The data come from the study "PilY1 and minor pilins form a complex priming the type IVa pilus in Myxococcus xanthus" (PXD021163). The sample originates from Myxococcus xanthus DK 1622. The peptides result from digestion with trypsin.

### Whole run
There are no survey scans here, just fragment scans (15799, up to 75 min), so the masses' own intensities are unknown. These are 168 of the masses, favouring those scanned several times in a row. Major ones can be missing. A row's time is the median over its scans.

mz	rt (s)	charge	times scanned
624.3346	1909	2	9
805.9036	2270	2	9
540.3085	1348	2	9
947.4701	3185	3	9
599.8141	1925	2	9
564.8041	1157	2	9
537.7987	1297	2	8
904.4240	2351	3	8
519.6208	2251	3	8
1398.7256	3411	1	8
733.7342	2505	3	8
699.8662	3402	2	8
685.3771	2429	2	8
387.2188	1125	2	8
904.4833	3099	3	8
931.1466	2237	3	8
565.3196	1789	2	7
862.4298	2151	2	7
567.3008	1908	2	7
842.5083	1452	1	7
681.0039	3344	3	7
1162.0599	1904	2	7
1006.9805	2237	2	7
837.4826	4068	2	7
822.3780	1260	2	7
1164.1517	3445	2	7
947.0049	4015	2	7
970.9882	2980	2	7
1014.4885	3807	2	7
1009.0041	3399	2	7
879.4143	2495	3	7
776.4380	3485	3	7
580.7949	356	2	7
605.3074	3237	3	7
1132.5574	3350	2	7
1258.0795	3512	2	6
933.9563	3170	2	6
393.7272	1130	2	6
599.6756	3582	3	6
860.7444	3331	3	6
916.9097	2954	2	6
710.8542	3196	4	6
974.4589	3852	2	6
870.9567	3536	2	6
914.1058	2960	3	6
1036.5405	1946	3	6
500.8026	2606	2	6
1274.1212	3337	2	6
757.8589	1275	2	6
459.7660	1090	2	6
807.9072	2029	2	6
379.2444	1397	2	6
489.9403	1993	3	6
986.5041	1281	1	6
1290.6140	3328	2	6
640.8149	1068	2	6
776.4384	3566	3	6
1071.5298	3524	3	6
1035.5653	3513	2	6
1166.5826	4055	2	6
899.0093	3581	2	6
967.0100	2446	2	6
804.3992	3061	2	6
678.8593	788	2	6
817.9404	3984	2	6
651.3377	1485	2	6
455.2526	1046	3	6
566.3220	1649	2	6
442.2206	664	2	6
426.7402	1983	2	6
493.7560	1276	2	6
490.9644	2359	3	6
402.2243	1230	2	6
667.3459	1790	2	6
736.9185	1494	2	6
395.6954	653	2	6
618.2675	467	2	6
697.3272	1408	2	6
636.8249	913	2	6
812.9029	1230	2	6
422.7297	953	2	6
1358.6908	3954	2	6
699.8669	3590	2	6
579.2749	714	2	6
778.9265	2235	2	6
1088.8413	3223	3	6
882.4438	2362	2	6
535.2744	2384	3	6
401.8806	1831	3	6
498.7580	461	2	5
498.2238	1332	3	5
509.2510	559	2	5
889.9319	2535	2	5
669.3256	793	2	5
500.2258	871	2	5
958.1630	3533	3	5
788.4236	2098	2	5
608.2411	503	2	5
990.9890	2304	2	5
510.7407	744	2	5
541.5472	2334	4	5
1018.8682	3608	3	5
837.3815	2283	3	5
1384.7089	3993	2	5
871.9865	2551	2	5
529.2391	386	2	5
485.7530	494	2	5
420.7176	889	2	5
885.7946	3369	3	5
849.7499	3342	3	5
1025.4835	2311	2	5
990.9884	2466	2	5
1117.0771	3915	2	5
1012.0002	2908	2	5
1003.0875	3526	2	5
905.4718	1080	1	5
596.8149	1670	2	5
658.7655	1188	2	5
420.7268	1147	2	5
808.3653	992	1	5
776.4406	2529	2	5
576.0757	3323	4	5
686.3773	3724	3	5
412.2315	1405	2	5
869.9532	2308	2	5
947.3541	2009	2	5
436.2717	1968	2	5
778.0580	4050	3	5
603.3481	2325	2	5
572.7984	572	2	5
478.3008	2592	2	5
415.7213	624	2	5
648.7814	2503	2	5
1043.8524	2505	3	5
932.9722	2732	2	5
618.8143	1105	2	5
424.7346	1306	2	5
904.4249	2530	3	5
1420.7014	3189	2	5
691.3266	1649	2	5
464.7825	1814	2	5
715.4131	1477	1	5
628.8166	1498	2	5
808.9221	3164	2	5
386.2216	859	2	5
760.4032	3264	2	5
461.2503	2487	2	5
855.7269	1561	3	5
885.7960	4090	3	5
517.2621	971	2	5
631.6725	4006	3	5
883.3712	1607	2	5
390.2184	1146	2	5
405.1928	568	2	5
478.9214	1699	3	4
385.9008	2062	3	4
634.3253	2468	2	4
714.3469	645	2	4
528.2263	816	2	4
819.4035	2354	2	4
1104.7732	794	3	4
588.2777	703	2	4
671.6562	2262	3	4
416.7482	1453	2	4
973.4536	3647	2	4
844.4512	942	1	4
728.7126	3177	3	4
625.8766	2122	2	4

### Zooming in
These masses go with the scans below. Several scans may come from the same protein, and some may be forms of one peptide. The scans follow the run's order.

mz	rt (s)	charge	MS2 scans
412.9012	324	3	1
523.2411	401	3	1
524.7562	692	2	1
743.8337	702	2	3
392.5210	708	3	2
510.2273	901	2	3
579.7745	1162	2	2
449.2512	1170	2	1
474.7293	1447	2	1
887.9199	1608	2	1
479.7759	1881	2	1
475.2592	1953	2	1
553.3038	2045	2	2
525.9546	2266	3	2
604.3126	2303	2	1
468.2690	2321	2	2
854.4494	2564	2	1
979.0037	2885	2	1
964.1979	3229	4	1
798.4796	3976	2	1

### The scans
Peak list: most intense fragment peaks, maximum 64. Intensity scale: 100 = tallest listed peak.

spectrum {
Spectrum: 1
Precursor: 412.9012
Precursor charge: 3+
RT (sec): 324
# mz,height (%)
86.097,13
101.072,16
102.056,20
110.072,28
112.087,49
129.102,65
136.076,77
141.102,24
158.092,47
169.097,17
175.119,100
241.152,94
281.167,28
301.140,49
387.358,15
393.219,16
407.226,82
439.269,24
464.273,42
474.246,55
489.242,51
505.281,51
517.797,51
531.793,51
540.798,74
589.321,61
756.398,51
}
First choice: RAPRPAVAGGER
P(correct): 90%
Annotation:
m/z 175.119: y1
m/z 489.242: y5
m/z 756.398: y8
m/z 505.281: y10++
m/z 540.798: y11++
m/z 241.152: b4++
m/z 531.793: b11++
m/z 158.092: y1-NH3
m/z 464.273: b4-NH3
m/z 281.167: b5-NH3++
m/z 407.226: p-NH3+++
m/z 141.102: AP-CO internal
m/z 169.097: AP internal
m/z 102.056: imm(E)
m/z 112.087: imm(R-NH3)

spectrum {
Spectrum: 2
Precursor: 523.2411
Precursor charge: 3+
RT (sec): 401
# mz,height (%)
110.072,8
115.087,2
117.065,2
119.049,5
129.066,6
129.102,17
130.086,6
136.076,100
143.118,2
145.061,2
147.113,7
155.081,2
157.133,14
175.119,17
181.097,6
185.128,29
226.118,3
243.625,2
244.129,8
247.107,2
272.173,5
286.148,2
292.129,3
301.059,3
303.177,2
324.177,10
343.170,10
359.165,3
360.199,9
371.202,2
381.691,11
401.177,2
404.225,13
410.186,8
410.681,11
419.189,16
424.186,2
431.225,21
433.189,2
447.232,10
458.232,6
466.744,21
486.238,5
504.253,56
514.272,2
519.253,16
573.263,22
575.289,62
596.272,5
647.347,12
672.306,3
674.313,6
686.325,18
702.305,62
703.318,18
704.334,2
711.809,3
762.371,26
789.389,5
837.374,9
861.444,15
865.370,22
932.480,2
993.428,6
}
First choice: SDRVDEYQAGSGQR
P(correct): 99%
Annotation:
m/z 175.119: y1
m/z 303.177: y2
m/z 360.199: y3
m/z 447.232: y4
m/z 504.253: y5
m/z 575.289: y6
m/z 359.165: b3
m/z 458.232: b4
m/z 573.263: b5
m/z 702.305: b6
m/z 865.370: b7
m/z 433.189: b7++
m/z 993.428: b8
m/z 286.148: y2-NH3
m/z 343.170: y3-NH3
m/z 486.238: y5-H2O
m/z 243.625: y5-H2O++
m/z 686.325: y7-NH3
m/z 596.272: y11-H2O++
m/z 424.186: b7-H2O++
m/z 674.313: a6
m/z 837.374: a7
m/z 117.065: GS-CO internal
m/z 129.066: AG internal
m/z 145.061: GS internal
m/z 292.129: YQ internal
m/z 371.202: DRV internal
m/z 136.076: imm(Y)

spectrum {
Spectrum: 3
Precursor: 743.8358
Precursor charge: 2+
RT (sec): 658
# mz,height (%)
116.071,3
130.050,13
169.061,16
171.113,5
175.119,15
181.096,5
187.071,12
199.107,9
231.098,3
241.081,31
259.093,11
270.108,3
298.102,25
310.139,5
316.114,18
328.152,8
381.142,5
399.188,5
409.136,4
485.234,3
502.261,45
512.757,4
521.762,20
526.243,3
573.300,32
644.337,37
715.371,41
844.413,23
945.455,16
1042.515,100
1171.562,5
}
First choice: EGEEPTEAAAPTER
P(correct): 99%
Annotation:
m/z 175.119: y1
m/z 502.261: y4
m/z 573.300: y5
m/z 644.337: y6
m/z 715.371: y7
m/z 844.413: y8
m/z 945.455: y9
m/z 1042.515: y10
m/z 521.762: y10++
m/z 1171.562: y11
m/z 187.071: b2
m/z 316.114: b3
m/z 485.234: y4-NH3
m/z 512.757: y10-H2O++
m/z 169.061: b2-H2O
m/z 298.102: b3-H2O
m/z 171.113: PT-CO internal
m/z 181.096: PT-H2O internal
m/z 199.107: PT internal
m/z 231.098: TE internal
m/z 241.081: EE-H2O internal
m/z 259.093: EE internal
m/z 310.139: EPT-H2O internal
m/z 328.152: EPT internal
m/z 399.188: PTEA internal

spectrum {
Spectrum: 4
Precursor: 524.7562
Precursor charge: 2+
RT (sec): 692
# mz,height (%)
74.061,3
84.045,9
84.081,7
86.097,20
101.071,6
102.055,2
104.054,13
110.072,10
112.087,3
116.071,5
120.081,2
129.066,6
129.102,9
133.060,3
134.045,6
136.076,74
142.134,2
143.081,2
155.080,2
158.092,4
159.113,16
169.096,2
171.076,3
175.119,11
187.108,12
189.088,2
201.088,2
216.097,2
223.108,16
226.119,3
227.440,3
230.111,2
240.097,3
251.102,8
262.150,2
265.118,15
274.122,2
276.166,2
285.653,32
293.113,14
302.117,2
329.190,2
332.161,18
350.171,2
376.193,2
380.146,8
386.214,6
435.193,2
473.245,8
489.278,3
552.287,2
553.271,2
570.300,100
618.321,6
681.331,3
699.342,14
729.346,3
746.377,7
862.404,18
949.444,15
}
First choice: VSYEPSGPGR
P(correct): 99%
Annotation:
m/z 175.119: y1
m/z 329.190: y3
m/z 386.214: y4
m/z 473.245: y5
m/z 570.300: y6
m/z 285.653: y6++
m/z 699.342: y7
m/z 862.404: y8
m/z 949.444: y9
m/z 187.108: b2
m/z 350.171: b3
m/z 158.092: y1-NH3
m/z 552.287: y6-H2O
m/z 553.271: y6-NH3
m/z 681.331: y7-H2O
m/z 169.096: b2-H2O
m/z 332.161: b3-H2O
m/z 159.113: a2
m/z 155.080: GP internal
m/z 223.108: SY-CO internal
m/z 251.102: SY internal
m/z 265.118: YE-CO internal
m/z 293.113: YE internal
m/z 380.146: SYE internal
m/z 84.045: imm(E-H2O)
m/z 102.055: imm(E)
m/z 112.087: imm(R-NH3)
m/z 136.076: imm(Y)

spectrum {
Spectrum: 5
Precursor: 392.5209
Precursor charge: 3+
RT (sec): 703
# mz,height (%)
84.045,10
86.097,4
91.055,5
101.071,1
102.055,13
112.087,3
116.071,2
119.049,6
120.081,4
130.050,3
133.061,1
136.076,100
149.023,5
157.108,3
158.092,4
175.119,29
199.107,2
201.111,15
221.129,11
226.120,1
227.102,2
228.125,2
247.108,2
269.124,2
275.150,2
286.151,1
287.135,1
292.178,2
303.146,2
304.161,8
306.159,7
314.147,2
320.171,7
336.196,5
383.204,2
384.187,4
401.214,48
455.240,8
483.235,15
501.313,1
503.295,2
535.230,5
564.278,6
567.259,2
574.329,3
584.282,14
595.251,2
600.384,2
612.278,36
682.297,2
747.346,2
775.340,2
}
First choice: RYYEYPER
P(correct): 99%
Annotation:
m/z 175.119: y1
m/z 304.161: y2
m/z 401.214: y3
m/z 201.111: y3++
m/z 564.278: y4
m/z 320.171: b2
m/z 483.235: b3
m/z 612.278: b4
m/z 775.340: b5
m/z 157.108: y1-H2O
m/z 158.092: y1-NH3
m/z 286.151: y2-H2O
m/z 287.135: y2-NH3
m/z 383.204: y3-H2O
m/z 384.187: y3-NH3
m/z 303.146: b2-NH3
m/z 595.251: b4-NH3
m/z 292.178: a2
m/z 455.240: a3
m/z 584.282: a4
m/z 747.346: a5
m/z 199.107: PE-CO internal
m/z 227.102: PE internal
m/z 84.045: imm(E-H2O)
m/z 102.055: imm(E)
m/z 112.087: imm(R-NH3)
m/z 136.076: imm(Y)

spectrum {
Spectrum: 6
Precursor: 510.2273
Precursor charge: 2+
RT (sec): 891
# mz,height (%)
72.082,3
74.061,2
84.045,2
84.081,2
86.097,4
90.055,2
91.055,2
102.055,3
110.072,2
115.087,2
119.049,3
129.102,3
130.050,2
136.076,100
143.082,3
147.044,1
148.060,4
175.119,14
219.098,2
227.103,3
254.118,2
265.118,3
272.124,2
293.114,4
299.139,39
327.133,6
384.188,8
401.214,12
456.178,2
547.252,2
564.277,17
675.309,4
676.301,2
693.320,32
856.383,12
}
Compared with scan 5, this peptide measures about 156.10 Da lighter. Recurring here: scan 5's y1, y3 and y4. Moved by the same mass: scan 5's b3 to 327.133 (b2 here), b4 to 456.178 (b3 here).
First choice: YYEYPER
P(correct): 99%
Annotation:
m/z 175.119: y1
m/z 401.214: y3
m/z 564.277: y4
m/z 693.320: y5
m/z 856.383: y6
m/z 327.133: b2
m/z 456.178: b3
m/z 384.188: y3-NH3
m/z 547.252: y4-NH3
m/z 675.309: y5-H2O
m/z 299.139: a2
m/z 227.103: PE internal
m/z 265.118: YE-CO internal
m/z 293.114: YE internal
m/z 84.045: imm(E-H2O)
m/z 102.055: imm(E)
m/z 136.076: imm(Y)

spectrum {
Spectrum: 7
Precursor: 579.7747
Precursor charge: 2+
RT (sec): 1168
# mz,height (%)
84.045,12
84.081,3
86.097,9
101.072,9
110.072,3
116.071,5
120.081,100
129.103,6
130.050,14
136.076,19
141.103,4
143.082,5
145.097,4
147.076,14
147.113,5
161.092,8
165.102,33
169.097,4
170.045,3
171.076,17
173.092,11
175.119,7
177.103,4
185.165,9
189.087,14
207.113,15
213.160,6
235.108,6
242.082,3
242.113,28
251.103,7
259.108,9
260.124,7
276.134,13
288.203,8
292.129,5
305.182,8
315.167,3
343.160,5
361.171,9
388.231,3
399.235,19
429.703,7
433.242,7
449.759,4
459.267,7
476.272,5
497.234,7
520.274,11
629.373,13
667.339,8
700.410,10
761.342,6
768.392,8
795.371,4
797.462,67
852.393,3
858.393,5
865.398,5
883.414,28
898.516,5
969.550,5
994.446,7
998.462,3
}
First choice: FQDTFSGAGTK
P(correct): 99%
Annotation:
m/z 147.113: y1
m/z 305.182: y3
m/z 433.242: y5
m/z 520.274: y6
m/z 667.339: y7
m/z 768.392: y8
m/z 883.414: y9
m/z 276.134: b2
m/z 129.103: y1-H2O
m/z 865.398: y9-H2O
m/z 497.234: y10-H2O++
m/z 259.108: b2-NH3
m/z 292.129: FSG internal
m/z 84.045: imm(Q-NH3)
m/z 84.081: imm(K-NH3)
m/z 101.072: imm(Q)
m/z 120.081: imm(F)

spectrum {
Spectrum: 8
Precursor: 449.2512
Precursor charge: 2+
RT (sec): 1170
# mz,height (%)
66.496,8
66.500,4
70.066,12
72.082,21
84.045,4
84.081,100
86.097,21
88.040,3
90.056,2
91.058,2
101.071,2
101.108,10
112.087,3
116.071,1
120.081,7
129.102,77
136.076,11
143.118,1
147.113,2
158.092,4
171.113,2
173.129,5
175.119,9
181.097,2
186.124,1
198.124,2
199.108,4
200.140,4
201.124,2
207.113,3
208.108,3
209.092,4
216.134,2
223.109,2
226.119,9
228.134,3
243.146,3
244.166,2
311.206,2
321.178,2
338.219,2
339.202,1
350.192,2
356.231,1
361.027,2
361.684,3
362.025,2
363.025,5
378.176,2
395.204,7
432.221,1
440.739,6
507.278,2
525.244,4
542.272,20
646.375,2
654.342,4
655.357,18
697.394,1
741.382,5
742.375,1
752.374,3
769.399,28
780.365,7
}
First choice: KNIFGYR
P(correct): 99%
Annotation:
m/z 175.119: y1
m/z 395.204: y3
m/z 542.272: y4
m/z 655.357: y5
m/z 769.399: y6
m/z 243.146: b2
m/z 356.231: b3
m/z 158.092: y1-NH3
m/z 378.176: y3-NH3
m/z 525.244: y4-NH3
m/z 752.374: y6-NH3
m/z 226.119: b2-NH3
m/z 338.219: b3-H2O
m/z 339.202: b3-NH3
m/z 101.108: a1
m/z 440.739: p-NH3++
m/z 432.221: NIFG internal
m/z 84.081: imm(K-NH3)
m/z 86.097: imm(L/I)
m/z 112.087: imm(R-NH3)
m/z 120.081: imm(F)
m/z 136.076: imm(Y)

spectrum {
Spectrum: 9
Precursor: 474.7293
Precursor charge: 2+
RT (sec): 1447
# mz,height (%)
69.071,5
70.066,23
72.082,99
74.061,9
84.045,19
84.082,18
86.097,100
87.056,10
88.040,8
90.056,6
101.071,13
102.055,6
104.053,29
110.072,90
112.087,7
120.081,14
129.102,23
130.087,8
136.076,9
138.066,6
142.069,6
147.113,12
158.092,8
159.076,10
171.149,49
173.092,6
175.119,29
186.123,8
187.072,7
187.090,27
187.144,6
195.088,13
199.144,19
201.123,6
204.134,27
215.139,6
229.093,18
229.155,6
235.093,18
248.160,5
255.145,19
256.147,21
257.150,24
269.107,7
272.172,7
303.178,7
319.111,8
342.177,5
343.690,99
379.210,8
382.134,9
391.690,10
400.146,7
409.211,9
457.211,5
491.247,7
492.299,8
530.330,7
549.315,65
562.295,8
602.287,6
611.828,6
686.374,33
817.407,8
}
First choice: MMHGLGFR
P(correct): 99%
Annotation:
m/z 175.119: y1
m/z 379.210: y3
m/z 492.299: y4
m/z 549.315: y5
m/z 686.374: y6
m/z 343.690: y6++
m/z 817.407: y7
m/z 409.211: y7++
m/z 400.146: b3
m/z 158.092: y1-NH3
m/z 382.134: b3-H2O
m/z 235.093: a2
m/z 195.088: HG internal
m/z 269.107: MH internal
m/z 86.097: imm(L/I)
m/z 104.053: imm(M)
m/z 110.072: imm(H)
m/z 112.087: imm(R-NH3)
m/z 120.081: imm(F)

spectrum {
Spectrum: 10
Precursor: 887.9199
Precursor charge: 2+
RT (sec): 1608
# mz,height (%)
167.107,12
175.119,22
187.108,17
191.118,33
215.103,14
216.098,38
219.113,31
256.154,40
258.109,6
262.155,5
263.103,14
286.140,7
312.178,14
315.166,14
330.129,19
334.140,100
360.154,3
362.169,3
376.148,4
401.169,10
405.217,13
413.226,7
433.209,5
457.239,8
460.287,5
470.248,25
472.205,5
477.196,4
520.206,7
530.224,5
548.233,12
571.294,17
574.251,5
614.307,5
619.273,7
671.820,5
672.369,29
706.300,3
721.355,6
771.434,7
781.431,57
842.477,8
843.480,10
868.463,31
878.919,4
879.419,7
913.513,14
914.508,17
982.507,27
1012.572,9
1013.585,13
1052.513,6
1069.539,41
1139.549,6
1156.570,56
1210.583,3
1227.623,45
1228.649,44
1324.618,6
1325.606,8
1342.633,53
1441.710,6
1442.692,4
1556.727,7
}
First choice: AFDVDASSNSPLTGTHR
P(correct): 99%
Annotation:
m/z 175.119: y1
m/z 312.178: y2
m/z 413.226: y3
m/z 470.248: y4
m/z 571.294: y5
m/z 781.431: y7
m/z 868.463: y8
m/z 982.507: y9
m/z 1069.539: y10
m/z 1156.570: y11
m/z 614.307: y12++
m/z 1342.633: y13
m/z 671.820: y13++
m/z 1441.710: y14
m/z 721.355: y14++
m/z 1556.727: y15
m/z 219.113: b2
m/z 334.140: b3
m/z 433.209: b4
m/z 548.233: b5
m/z 619.273: b6
m/z 706.300: b7
m/z 1052.513: y10-NH3
m/z 1139.549: y11-NH3
m/z 1210.583: y12-NH3
m/z 1324.618: y13-H2O
m/z 1325.606: y13-NH3
m/z 530.224: b5-H2O
m/z 191.118: a2
m/z 878.919: p-H2O++
m/z 187.108: DV-CO internal
m/z 215.103: DV internal
m/z 263.103: FD internal
m/z 286.140: VDA internal
m/z 330.129: DVD internal
m/z 360.154: ASSN internal
m/z 362.169: FDV internal
m/z 376.148: SSNS internal
m/z 401.169: DVDA internal
m/z 477.196: FDVD internal
m/z 879.419: p-H2O++ isotope

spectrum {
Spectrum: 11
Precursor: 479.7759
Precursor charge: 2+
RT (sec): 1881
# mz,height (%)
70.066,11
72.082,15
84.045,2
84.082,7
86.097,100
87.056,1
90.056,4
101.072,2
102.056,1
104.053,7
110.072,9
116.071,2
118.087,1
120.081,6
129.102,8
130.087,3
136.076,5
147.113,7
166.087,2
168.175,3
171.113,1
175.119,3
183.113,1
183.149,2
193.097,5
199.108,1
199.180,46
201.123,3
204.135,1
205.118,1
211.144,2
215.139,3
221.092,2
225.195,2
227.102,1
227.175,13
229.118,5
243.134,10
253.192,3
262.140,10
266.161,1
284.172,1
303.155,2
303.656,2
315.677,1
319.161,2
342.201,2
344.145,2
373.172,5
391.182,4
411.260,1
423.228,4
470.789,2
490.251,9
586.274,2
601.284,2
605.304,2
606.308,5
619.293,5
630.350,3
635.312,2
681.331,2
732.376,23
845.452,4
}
First choice: LILEVEDK
P(correct): 99%
Annotation:
m/z 147.113: y1
m/z 262.140: y2
m/z 391.182: y3
m/z 490.251: y4
m/z 619.293: y5
m/z 732.376: y6
m/z 227.175: b2
m/z 129.102: y1-H2O
m/z 130.087: y1-NH3
m/z 373.172: y3-H2O
m/z 601.284: y5-H2O
m/z 199.180: a2
m/z 201.123: EV-CO internal
m/z 215.139: LE-CO internal
m/z 229.118: EV internal
m/z 243.134: LE internal
m/z 342.201: LEV internal
m/z 344.145: VED internal
m/z 72.082: imm(V)
m/z 84.045: imm(E-H2O)
m/z 84.082: imm(K-NH3)
m/z 86.097: imm(L/I)
m/z 102.056: imm(E)

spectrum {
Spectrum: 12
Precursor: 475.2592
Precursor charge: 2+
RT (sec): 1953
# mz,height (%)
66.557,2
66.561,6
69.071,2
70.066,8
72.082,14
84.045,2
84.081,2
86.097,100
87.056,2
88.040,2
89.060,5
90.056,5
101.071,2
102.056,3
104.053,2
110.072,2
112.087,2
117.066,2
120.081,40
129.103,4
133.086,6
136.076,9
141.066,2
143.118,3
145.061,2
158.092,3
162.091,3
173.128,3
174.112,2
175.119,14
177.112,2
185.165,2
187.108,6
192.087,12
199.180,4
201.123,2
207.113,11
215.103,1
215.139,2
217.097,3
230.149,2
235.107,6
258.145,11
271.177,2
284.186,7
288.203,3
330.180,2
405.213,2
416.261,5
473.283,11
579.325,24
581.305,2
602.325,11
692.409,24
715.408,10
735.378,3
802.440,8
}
First choice: FSLEGQLR
P(correct): 99%
Annotation:
m/z 175.119: y1
m/z 288.203: y2
m/z 416.261: y3
m/z 473.283: y4
m/z 602.325: y5
m/z 715.408: y6
m/z 802.440: y7
m/z 235.107: b2
m/z 158.092: y1-NH3
m/z 271.177: y2-NH3
m/z 217.097: b2-H2O
m/z 330.180: b3-H2O
m/z 207.113: a2
m/z 173.128: SL-CO internal
m/z 201.123: SL internal
m/z 84.045: imm(E-H2O)
m/z 86.097: imm(L/I)
m/z 101.071: imm(Q)
m/z 102.056: imm(E)
m/z 112.087: imm(R-NH3)
m/z 120.081: imm(F)

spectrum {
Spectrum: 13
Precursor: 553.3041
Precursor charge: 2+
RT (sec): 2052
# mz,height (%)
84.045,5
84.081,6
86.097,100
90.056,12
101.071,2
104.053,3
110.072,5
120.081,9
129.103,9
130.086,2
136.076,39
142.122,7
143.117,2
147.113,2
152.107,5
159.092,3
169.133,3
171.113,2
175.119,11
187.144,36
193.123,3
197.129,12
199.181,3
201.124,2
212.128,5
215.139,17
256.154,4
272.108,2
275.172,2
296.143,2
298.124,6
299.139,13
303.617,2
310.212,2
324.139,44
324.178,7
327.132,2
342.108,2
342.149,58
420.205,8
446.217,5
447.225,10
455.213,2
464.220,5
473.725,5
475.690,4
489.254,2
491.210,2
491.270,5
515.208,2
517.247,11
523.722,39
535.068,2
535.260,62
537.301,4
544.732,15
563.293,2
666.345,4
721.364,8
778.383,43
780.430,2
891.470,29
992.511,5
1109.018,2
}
First choice: LTLGGTTTWR
P(correct): 99%
Annotation:
m/z 175.119: y1
m/z 563.293: y4
m/z 721.364: y6
m/z 778.383: y7
m/z 891.470: y8
m/z 992.511: y9
m/z 215.139: b2
m/z 197.129: b2-H2O
m/z 310.212: b3-H2O
m/z 187.144: a2
m/z 86.097: imm(L/I)
m/z 159.092: imm(W)

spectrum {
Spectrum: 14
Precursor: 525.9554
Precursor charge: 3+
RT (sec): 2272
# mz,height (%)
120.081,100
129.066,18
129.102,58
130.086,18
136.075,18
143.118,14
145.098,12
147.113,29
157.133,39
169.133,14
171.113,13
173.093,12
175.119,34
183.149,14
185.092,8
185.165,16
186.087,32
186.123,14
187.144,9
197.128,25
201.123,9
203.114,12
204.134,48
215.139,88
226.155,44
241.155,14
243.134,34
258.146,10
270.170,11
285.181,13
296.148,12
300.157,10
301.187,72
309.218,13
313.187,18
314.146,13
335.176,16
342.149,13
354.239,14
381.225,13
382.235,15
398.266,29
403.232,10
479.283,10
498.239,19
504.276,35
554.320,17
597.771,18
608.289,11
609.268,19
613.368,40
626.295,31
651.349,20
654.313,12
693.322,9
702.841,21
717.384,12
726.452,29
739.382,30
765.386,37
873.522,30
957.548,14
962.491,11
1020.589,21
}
First choice: LEGAGQFFLSPKPGK
P(correct): 99%
Annotation:
m/z 147.113: y1
m/z 204.134: y2
m/z 301.187: y3
m/z 613.368: y6
m/z 726.452: y7
m/z 873.522: y8
m/z 1020.589: y9
m/z 243.134: b2
m/z 300.157: b3
m/z 129.102: y1-H2O
m/z 130.086: y1-NH3
m/z 186.123: y2-H2O
m/z 215.139: a2
m/z 186.087: GAG internal
m/z 313.187: SPK internal
m/z 314.146: GAGQ internal
m/z 120.081: imm(F)

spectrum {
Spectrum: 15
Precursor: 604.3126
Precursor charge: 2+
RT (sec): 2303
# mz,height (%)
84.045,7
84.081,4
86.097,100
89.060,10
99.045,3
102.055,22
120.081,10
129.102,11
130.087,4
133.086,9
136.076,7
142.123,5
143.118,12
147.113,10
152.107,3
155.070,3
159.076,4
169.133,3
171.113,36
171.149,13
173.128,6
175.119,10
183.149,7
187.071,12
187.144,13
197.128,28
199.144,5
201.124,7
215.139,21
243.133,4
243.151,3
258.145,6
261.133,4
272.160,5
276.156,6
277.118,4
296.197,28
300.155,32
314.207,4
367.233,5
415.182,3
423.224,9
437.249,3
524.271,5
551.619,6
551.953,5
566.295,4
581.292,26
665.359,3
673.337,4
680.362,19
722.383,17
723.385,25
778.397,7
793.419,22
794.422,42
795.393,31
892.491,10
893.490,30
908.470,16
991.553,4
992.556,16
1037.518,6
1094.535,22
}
First choice: LGELDVGTFEK
P(correct): 99%
Annotation:
m/z 147.113: y1
m/z 276.156: y2
m/z 423.224: y3
m/z 524.271: y4
m/z 581.292: y5
m/z 680.362: y6
m/z 795.393: y7
m/z 908.470: y8
m/z 1037.518: y9
m/z 1094.535: y10
m/z 171.113: b2
m/z 300.155: b3
m/z 129.102: y1-H2O
m/z 130.087: y1-NH3
m/z 258.145: y2-H2O
m/z 143.118: a2
m/z 272.160: a3
m/z 159.076: GT internal
m/z 187.071: GE internal
m/z 243.133: EL internal
m/z 277.118: FE internal
m/z 415.182: GELD internal
m/z 84.045: imm(E-H2O)
m/z 84.081: imm(K-NH3)
m/z 86.097: imm(L/I)
m/z 102.055: imm(E)
m/z 120.081: imm(F)
Further peaks fit a co-eluting peptide: LTVVAGVEVYR [z=2] - y1 175.119, b2 215.139, b3 314.207, y3 437.249, y4 566.295, y5 665.359, y6 722.383, y7 793.419, y8 892.491, y9 991.553

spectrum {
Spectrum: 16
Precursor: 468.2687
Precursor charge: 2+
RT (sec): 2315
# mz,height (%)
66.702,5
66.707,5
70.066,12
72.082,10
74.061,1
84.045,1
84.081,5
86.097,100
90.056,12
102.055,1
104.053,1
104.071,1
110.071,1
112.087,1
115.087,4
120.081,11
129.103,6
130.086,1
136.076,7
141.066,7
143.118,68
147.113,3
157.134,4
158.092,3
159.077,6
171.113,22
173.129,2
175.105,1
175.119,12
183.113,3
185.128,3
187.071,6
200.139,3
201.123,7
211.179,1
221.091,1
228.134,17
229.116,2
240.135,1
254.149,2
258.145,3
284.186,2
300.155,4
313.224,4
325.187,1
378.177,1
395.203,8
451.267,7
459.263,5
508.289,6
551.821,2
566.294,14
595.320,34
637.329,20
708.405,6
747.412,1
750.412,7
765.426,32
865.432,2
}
First choice: GLGLSLGYR
P(correct): 99%
Annotation:
m/z 175.119: y1
m/z 395.203: y3
m/z 508.289: y4
m/z 595.320: y5
m/z 708.405: y6
m/z 765.426: y7
m/z 171.113: b2
m/z 228.134: b3
m/z 158.092: y1-NH3
m/z 378.177: y3-NH3
m/z 747.412: y7-H2O
m/z 143.118: a2
m/z 200.139: a3
m/z 459.263: p-H2O++
m/z 173.129: LS-CO internal
m/z 183.113: LS-H2O internal
m/z 201.123: LS internal
m/z 221.091: GY internal
m/z 240.135: GLS-H2O internal
m/z 258.145: GLS internal
m/z 86.097: imm(L/I)
m/z 112.087: imm(R-NH3)
m/z 136.076: imm(Y)

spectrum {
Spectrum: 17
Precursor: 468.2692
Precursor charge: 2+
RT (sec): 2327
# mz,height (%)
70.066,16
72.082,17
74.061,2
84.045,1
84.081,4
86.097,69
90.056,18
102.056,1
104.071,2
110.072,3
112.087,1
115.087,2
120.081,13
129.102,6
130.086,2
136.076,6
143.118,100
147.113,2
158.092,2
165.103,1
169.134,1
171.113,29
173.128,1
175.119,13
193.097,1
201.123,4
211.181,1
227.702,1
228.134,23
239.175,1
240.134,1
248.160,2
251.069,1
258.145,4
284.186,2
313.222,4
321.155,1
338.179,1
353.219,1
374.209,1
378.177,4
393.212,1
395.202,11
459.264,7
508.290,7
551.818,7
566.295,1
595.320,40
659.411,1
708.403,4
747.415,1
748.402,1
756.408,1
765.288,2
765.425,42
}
Same precursor as scan 16 and at about the same time. Shared peaks include scan 16's b2, b3, y1, y3, y4, y5, y6 and y7.
First choice: GLGLSLGYR
P(correct): 99%
Annotation:
m/z 175.119: y1
m/z 338.179: y2
m/z 395.202: y3
m/z 508.290: y4
m/z 595.320: y5
m/z 708.403: y6
m/z 765.425: y7
m/z 171.113: b2
m/z 228.134: b3
m/z 158.092: y1-NH3
m/z 321.155: y2-NH3
m/z 378.177: y3-NH3
m/z 747.415: y7-H2O
m/z 748.402: y7-NH3
m/z 374.209: y7-H2O++
m/z 143.118: a2
m/z 459.264: p-H2O++
m/z 173.128: LS-CO internal
m/z 201.123: LS internal
m/z 240.134: GLS-H2O internal
m/z 258.145: GLS internal
m/z 86.097: imm(L/I)
m/z 112.087: imm(R-NH3)
m/z 136.076: imm(Y)

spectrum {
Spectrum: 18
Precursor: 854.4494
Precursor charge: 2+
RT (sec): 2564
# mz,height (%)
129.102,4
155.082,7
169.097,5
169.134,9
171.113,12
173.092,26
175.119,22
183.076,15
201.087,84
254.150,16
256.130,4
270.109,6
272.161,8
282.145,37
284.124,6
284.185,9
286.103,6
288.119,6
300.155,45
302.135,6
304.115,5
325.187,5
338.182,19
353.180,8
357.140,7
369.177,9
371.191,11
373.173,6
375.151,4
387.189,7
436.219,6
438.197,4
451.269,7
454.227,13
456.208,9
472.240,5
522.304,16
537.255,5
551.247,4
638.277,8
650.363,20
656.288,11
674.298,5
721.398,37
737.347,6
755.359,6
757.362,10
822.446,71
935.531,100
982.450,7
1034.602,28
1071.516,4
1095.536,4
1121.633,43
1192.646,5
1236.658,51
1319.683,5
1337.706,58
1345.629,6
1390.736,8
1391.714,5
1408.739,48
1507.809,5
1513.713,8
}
First choice: EAVATDSVLTAQALYR
P(correct): 99%
Annotation:
m/z 175.119: y1
m/z 338.182: y2
m/z 451.269: y3
m/z 522.304: y4
m/z 650.363: y5
m/z 721.398: y6
m/z 822.446: y7
m/z 935.531: y8
m/z 1034.602: y9
m/z 1121.633: y10
m/z 1236.658: y11
m/z 1337.706: y12
m/z 1408.739: y13
m/z 1507.809: y14
m/z 201.087: b2
m/z 300.155: b3
m/z 371.191: b4
m/z 472.240: b5
m/z 674.298: b7
m/z 1319.683: y12-H2O
m/z 1390.736: y13-H2O
m/z 1391.714: y13-NH3
m/z 183.076: b2-H2O
m/z 282.145: b3-H2O
m/z 353.180: b4-H2O
m/z 454.227: b5-H2O
m/z 656.288: b7-H2O
m/z 755.359: b8-H2O
m/z 173.092: a2
m/z 272.161: a3
m/z 171.113: AV internal
m/z 270.109: ATD-H2O internal
m/z 284.124: DSV-H2O internal
m/z 286.103: TDS-H2O internal
m/z 288.119: ATD internal
m/z 302.135: DSV internal
m/z 304.115: TDS internal
m/z 375.151: ATDS internal
m/z 387.189: VATD internal

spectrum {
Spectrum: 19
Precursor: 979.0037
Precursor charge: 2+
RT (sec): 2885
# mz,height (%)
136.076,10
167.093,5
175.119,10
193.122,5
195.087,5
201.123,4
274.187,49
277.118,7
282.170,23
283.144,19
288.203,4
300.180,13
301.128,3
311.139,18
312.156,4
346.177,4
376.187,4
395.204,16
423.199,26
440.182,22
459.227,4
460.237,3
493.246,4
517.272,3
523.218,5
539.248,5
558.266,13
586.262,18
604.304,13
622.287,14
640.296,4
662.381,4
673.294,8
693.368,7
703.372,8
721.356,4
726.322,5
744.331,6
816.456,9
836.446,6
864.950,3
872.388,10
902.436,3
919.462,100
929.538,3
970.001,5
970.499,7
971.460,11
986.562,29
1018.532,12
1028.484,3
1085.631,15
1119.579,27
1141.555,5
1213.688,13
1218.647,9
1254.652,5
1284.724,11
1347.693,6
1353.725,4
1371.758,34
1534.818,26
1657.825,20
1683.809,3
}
First choice: DLGHYSAQVGLLVSAGDVR
P(correct): 90%
Annotation:
m/z 175.119: y1
m/z 274.187: y2
m/z 517.272: y5
m/z 604.304: y6
m/z 703.372: y7
m/z 816.456: y8
m/z 929.538: y9
m/z 986.562: y10
m/z 1085.631: y11
m/z 1213.688: y12
m/z 1284.724: y13
m/z 1371.758: y14
m/z 1534.818: y15
m/z 836.446: y16++
m/z 864.950: y17++
m/z 423.199: b4
m/z 586.262: b5
m/z 673.294: b6
m/z 744.331: b7
m/z 872.388: b8
m/z 971.460: b9
m/z 1028.484: b10
m/z 1141.555: b11
m/z 1254.652: b12
m/z 1353.725: b13
m/z 726.322: b7-H2O
m/z 201.123: a2
m/z 395.204: a4
m/z 558.266: a5
m/z 970.001: p-H2O++
m/z 970.499: p-NH3++
m/z 167.093: GH-CO internal
m/z 195.087: GH internal
m/z 301.128: HY internal
m/z 136.076: imm(Y)

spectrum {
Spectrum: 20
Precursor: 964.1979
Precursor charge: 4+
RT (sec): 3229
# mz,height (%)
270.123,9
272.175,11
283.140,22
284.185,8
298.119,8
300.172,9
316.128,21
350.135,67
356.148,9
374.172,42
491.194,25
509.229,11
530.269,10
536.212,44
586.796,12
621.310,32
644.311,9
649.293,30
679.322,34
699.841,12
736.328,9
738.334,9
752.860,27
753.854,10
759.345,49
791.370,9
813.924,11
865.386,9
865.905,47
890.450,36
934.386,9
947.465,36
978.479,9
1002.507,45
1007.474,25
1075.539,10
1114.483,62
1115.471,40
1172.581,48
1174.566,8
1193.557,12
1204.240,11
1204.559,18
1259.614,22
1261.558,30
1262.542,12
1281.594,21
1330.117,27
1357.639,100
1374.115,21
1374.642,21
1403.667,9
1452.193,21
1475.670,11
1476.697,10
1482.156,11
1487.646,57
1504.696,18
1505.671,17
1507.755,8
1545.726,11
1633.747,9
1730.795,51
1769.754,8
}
First choice: GYEWLSESPPPTHNFVGPQPEFPEEPHFYVDPK
P(correct): 90%
Annotation:
m/z 1002.507: y8
m/z 1357.639: y11
m/z 679.322: y11++
m/z 1504.696: y12
m/z 752.860: y12++
m/z 1633.747: y13
m/z 1730.795: y14
m/z 865.905: y14++
m/z 350.135: b3
m/z 536.212: b4
m/z 649.293: b5
m/z 736.328: b6
m/z 865.386: b7
m/z 934.386: b8-H2O
m/z 283.140: GPQ internal
m/z 374.172: PEF internal
m/z 530.269: PPPTH internal
m/z 644.311: PPPTHN internal
m/z 759.345: PHFYVD internal

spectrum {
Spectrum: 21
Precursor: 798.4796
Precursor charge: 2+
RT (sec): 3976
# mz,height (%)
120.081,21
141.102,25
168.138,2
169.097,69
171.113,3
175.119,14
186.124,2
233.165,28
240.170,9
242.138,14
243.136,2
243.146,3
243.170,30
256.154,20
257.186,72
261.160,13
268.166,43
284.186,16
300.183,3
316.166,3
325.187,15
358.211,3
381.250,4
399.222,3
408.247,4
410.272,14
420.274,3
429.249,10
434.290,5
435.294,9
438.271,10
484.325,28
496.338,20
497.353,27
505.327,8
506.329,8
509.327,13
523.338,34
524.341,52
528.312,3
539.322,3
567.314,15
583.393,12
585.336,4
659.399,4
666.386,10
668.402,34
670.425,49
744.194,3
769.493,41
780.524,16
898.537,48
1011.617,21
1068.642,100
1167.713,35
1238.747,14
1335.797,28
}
First choice: LFPAVGLEVSVPLVR
P(correct): 99%
Annotation:
m/z 175.119: y1
m/z 484.325: y4
m/z 583.393: y5
m/z 670.425: y6
m/z 769.493: y7
m/z 898.537: y8
m/z 1011.617: y9
m/z 1068.642: y10
m/z 1167.713: y11
m/z 1238.747: y12
m/z 1335.797: y13
m/z 668.402: y13++
m/z 261.160: b2
m/z 358.211: b3
m/z 429.249: b4
m/z 585.336: b6
m/z 659.399: y13-H2O++
m/z 243.146: b2-H2O
m/z 233.165: a2
m/z 141.102: PA-CO internal
m/z 169.097: PA internal
m/z 171.113: AV internal
m/z 243.136: LE internal
m/z 268.166: PAV internal
m/z 316.166: FPA internal
m/z 325.187: PAVG internal
m/z 399.222: VGLE internal
m/z 438.271: PAVGL internal
m/z 567.314: PAVGLE internal
m/z 120.081: imm(F)

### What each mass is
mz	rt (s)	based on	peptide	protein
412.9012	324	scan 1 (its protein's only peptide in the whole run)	RAPRPAVAGGER	Membrane protein (Q1DC22) (rests on one peptide)
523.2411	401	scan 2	SDRVDEYQAGSGQR	Outer membrane protein, OMP85 family (Q1D9Y0)
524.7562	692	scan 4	VSYEPSGPGR	Outer membrane protein, OMP85 family (Q1D9Y0)
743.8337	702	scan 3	EGEEPTEAAAPTER	HTH HARE-type domain-containing protein (Q1D4U3)
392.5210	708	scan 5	RYYEYPER	ctaD
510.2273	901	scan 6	YYEYPER	ctaD
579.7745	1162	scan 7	FQDTFSGAGTK	Outer membrane protein beta-barrel domain-containing protein (Q1D503)
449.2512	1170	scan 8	KNIFGYR	ctaD
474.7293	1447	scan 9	MMHGLGFR	HTH HARE-type domain-containing protein (Q1D4U3)
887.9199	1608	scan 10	AFDVDASSNSPLTGTHR	Outer membrane protein beta-barrel domain-containing protein (Q1D503)
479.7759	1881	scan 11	LILEVEDK	Outer membrane protein, OMP85 family (Q1D9Y0)
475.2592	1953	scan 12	FSLEGQLR	Outer membrane protein, OMP85 family (Q1D9Y0)
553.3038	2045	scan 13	LTLGGTTTWR	Outer membrane protein beta-barrel domain-containing protein (Q1D503)
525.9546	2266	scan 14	LEGAGQFFLSPKPGK	Outer membrane protein beta-barrel domain-containing protein (Q1D503)
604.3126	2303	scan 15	LGELDVGTFEK	HTH HARE-type domain-containing protein (Q1D4U3)
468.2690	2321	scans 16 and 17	GLGLSLGYR	Outer membrane protein beta-barrel domain-containing protein (Q1D503)
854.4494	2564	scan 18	EAVATDSVLTAQALYR	Outer membrane protein beta-barrel domain-containing protein (Q1D503)
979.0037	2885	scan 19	DLGHYSAQVGLLVSAGDVR	HTH HARE-type domain-containing protein (Q1D4U3)
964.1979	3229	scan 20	GYEWLSESPPPTHNFVGPQPEFPEEPHFYVDPK	ctaD
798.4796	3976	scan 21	LFPAVGLEVSVPLVR	Outer membrane protein beta-barrel domain-containing protein (Q1D503)

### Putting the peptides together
- Scans 2, 4, 11 and 12: 4 peptides of Outer membrane protein, OMP85 family (MXAN_2323, Q1D9Y0). These scans cover residues 114-123, 126-133 and 197-218 of its 487 residues.
- Scans 3, 9, 15 and 19: 4 peptides of HTH HARE-type domain-containing protein (MXAN_4155, Q1D4U3). These scans cover residues 283-293, 298-305, 354-372 and 445-458 of its 807 residues.
- Scans 5, 6, 8 and 20: 4 peptides of Cytochrome c oxidase subunit 1 (ctaD, Q1CZF1). These scans cover residues 290-296, 464-471 and 516-548 of its 556 residues.
- Scans 7, 10, 13, 14, 16, 17, 18 and 21: 7 peptides of Outer membrane protein beta-barrel domain-containing protein (MXAN_4092, Q1D503). These scans cover residues 91-100, 156-164, 185-200, 225-256, 260-274 and 324-334 of its 358 residues.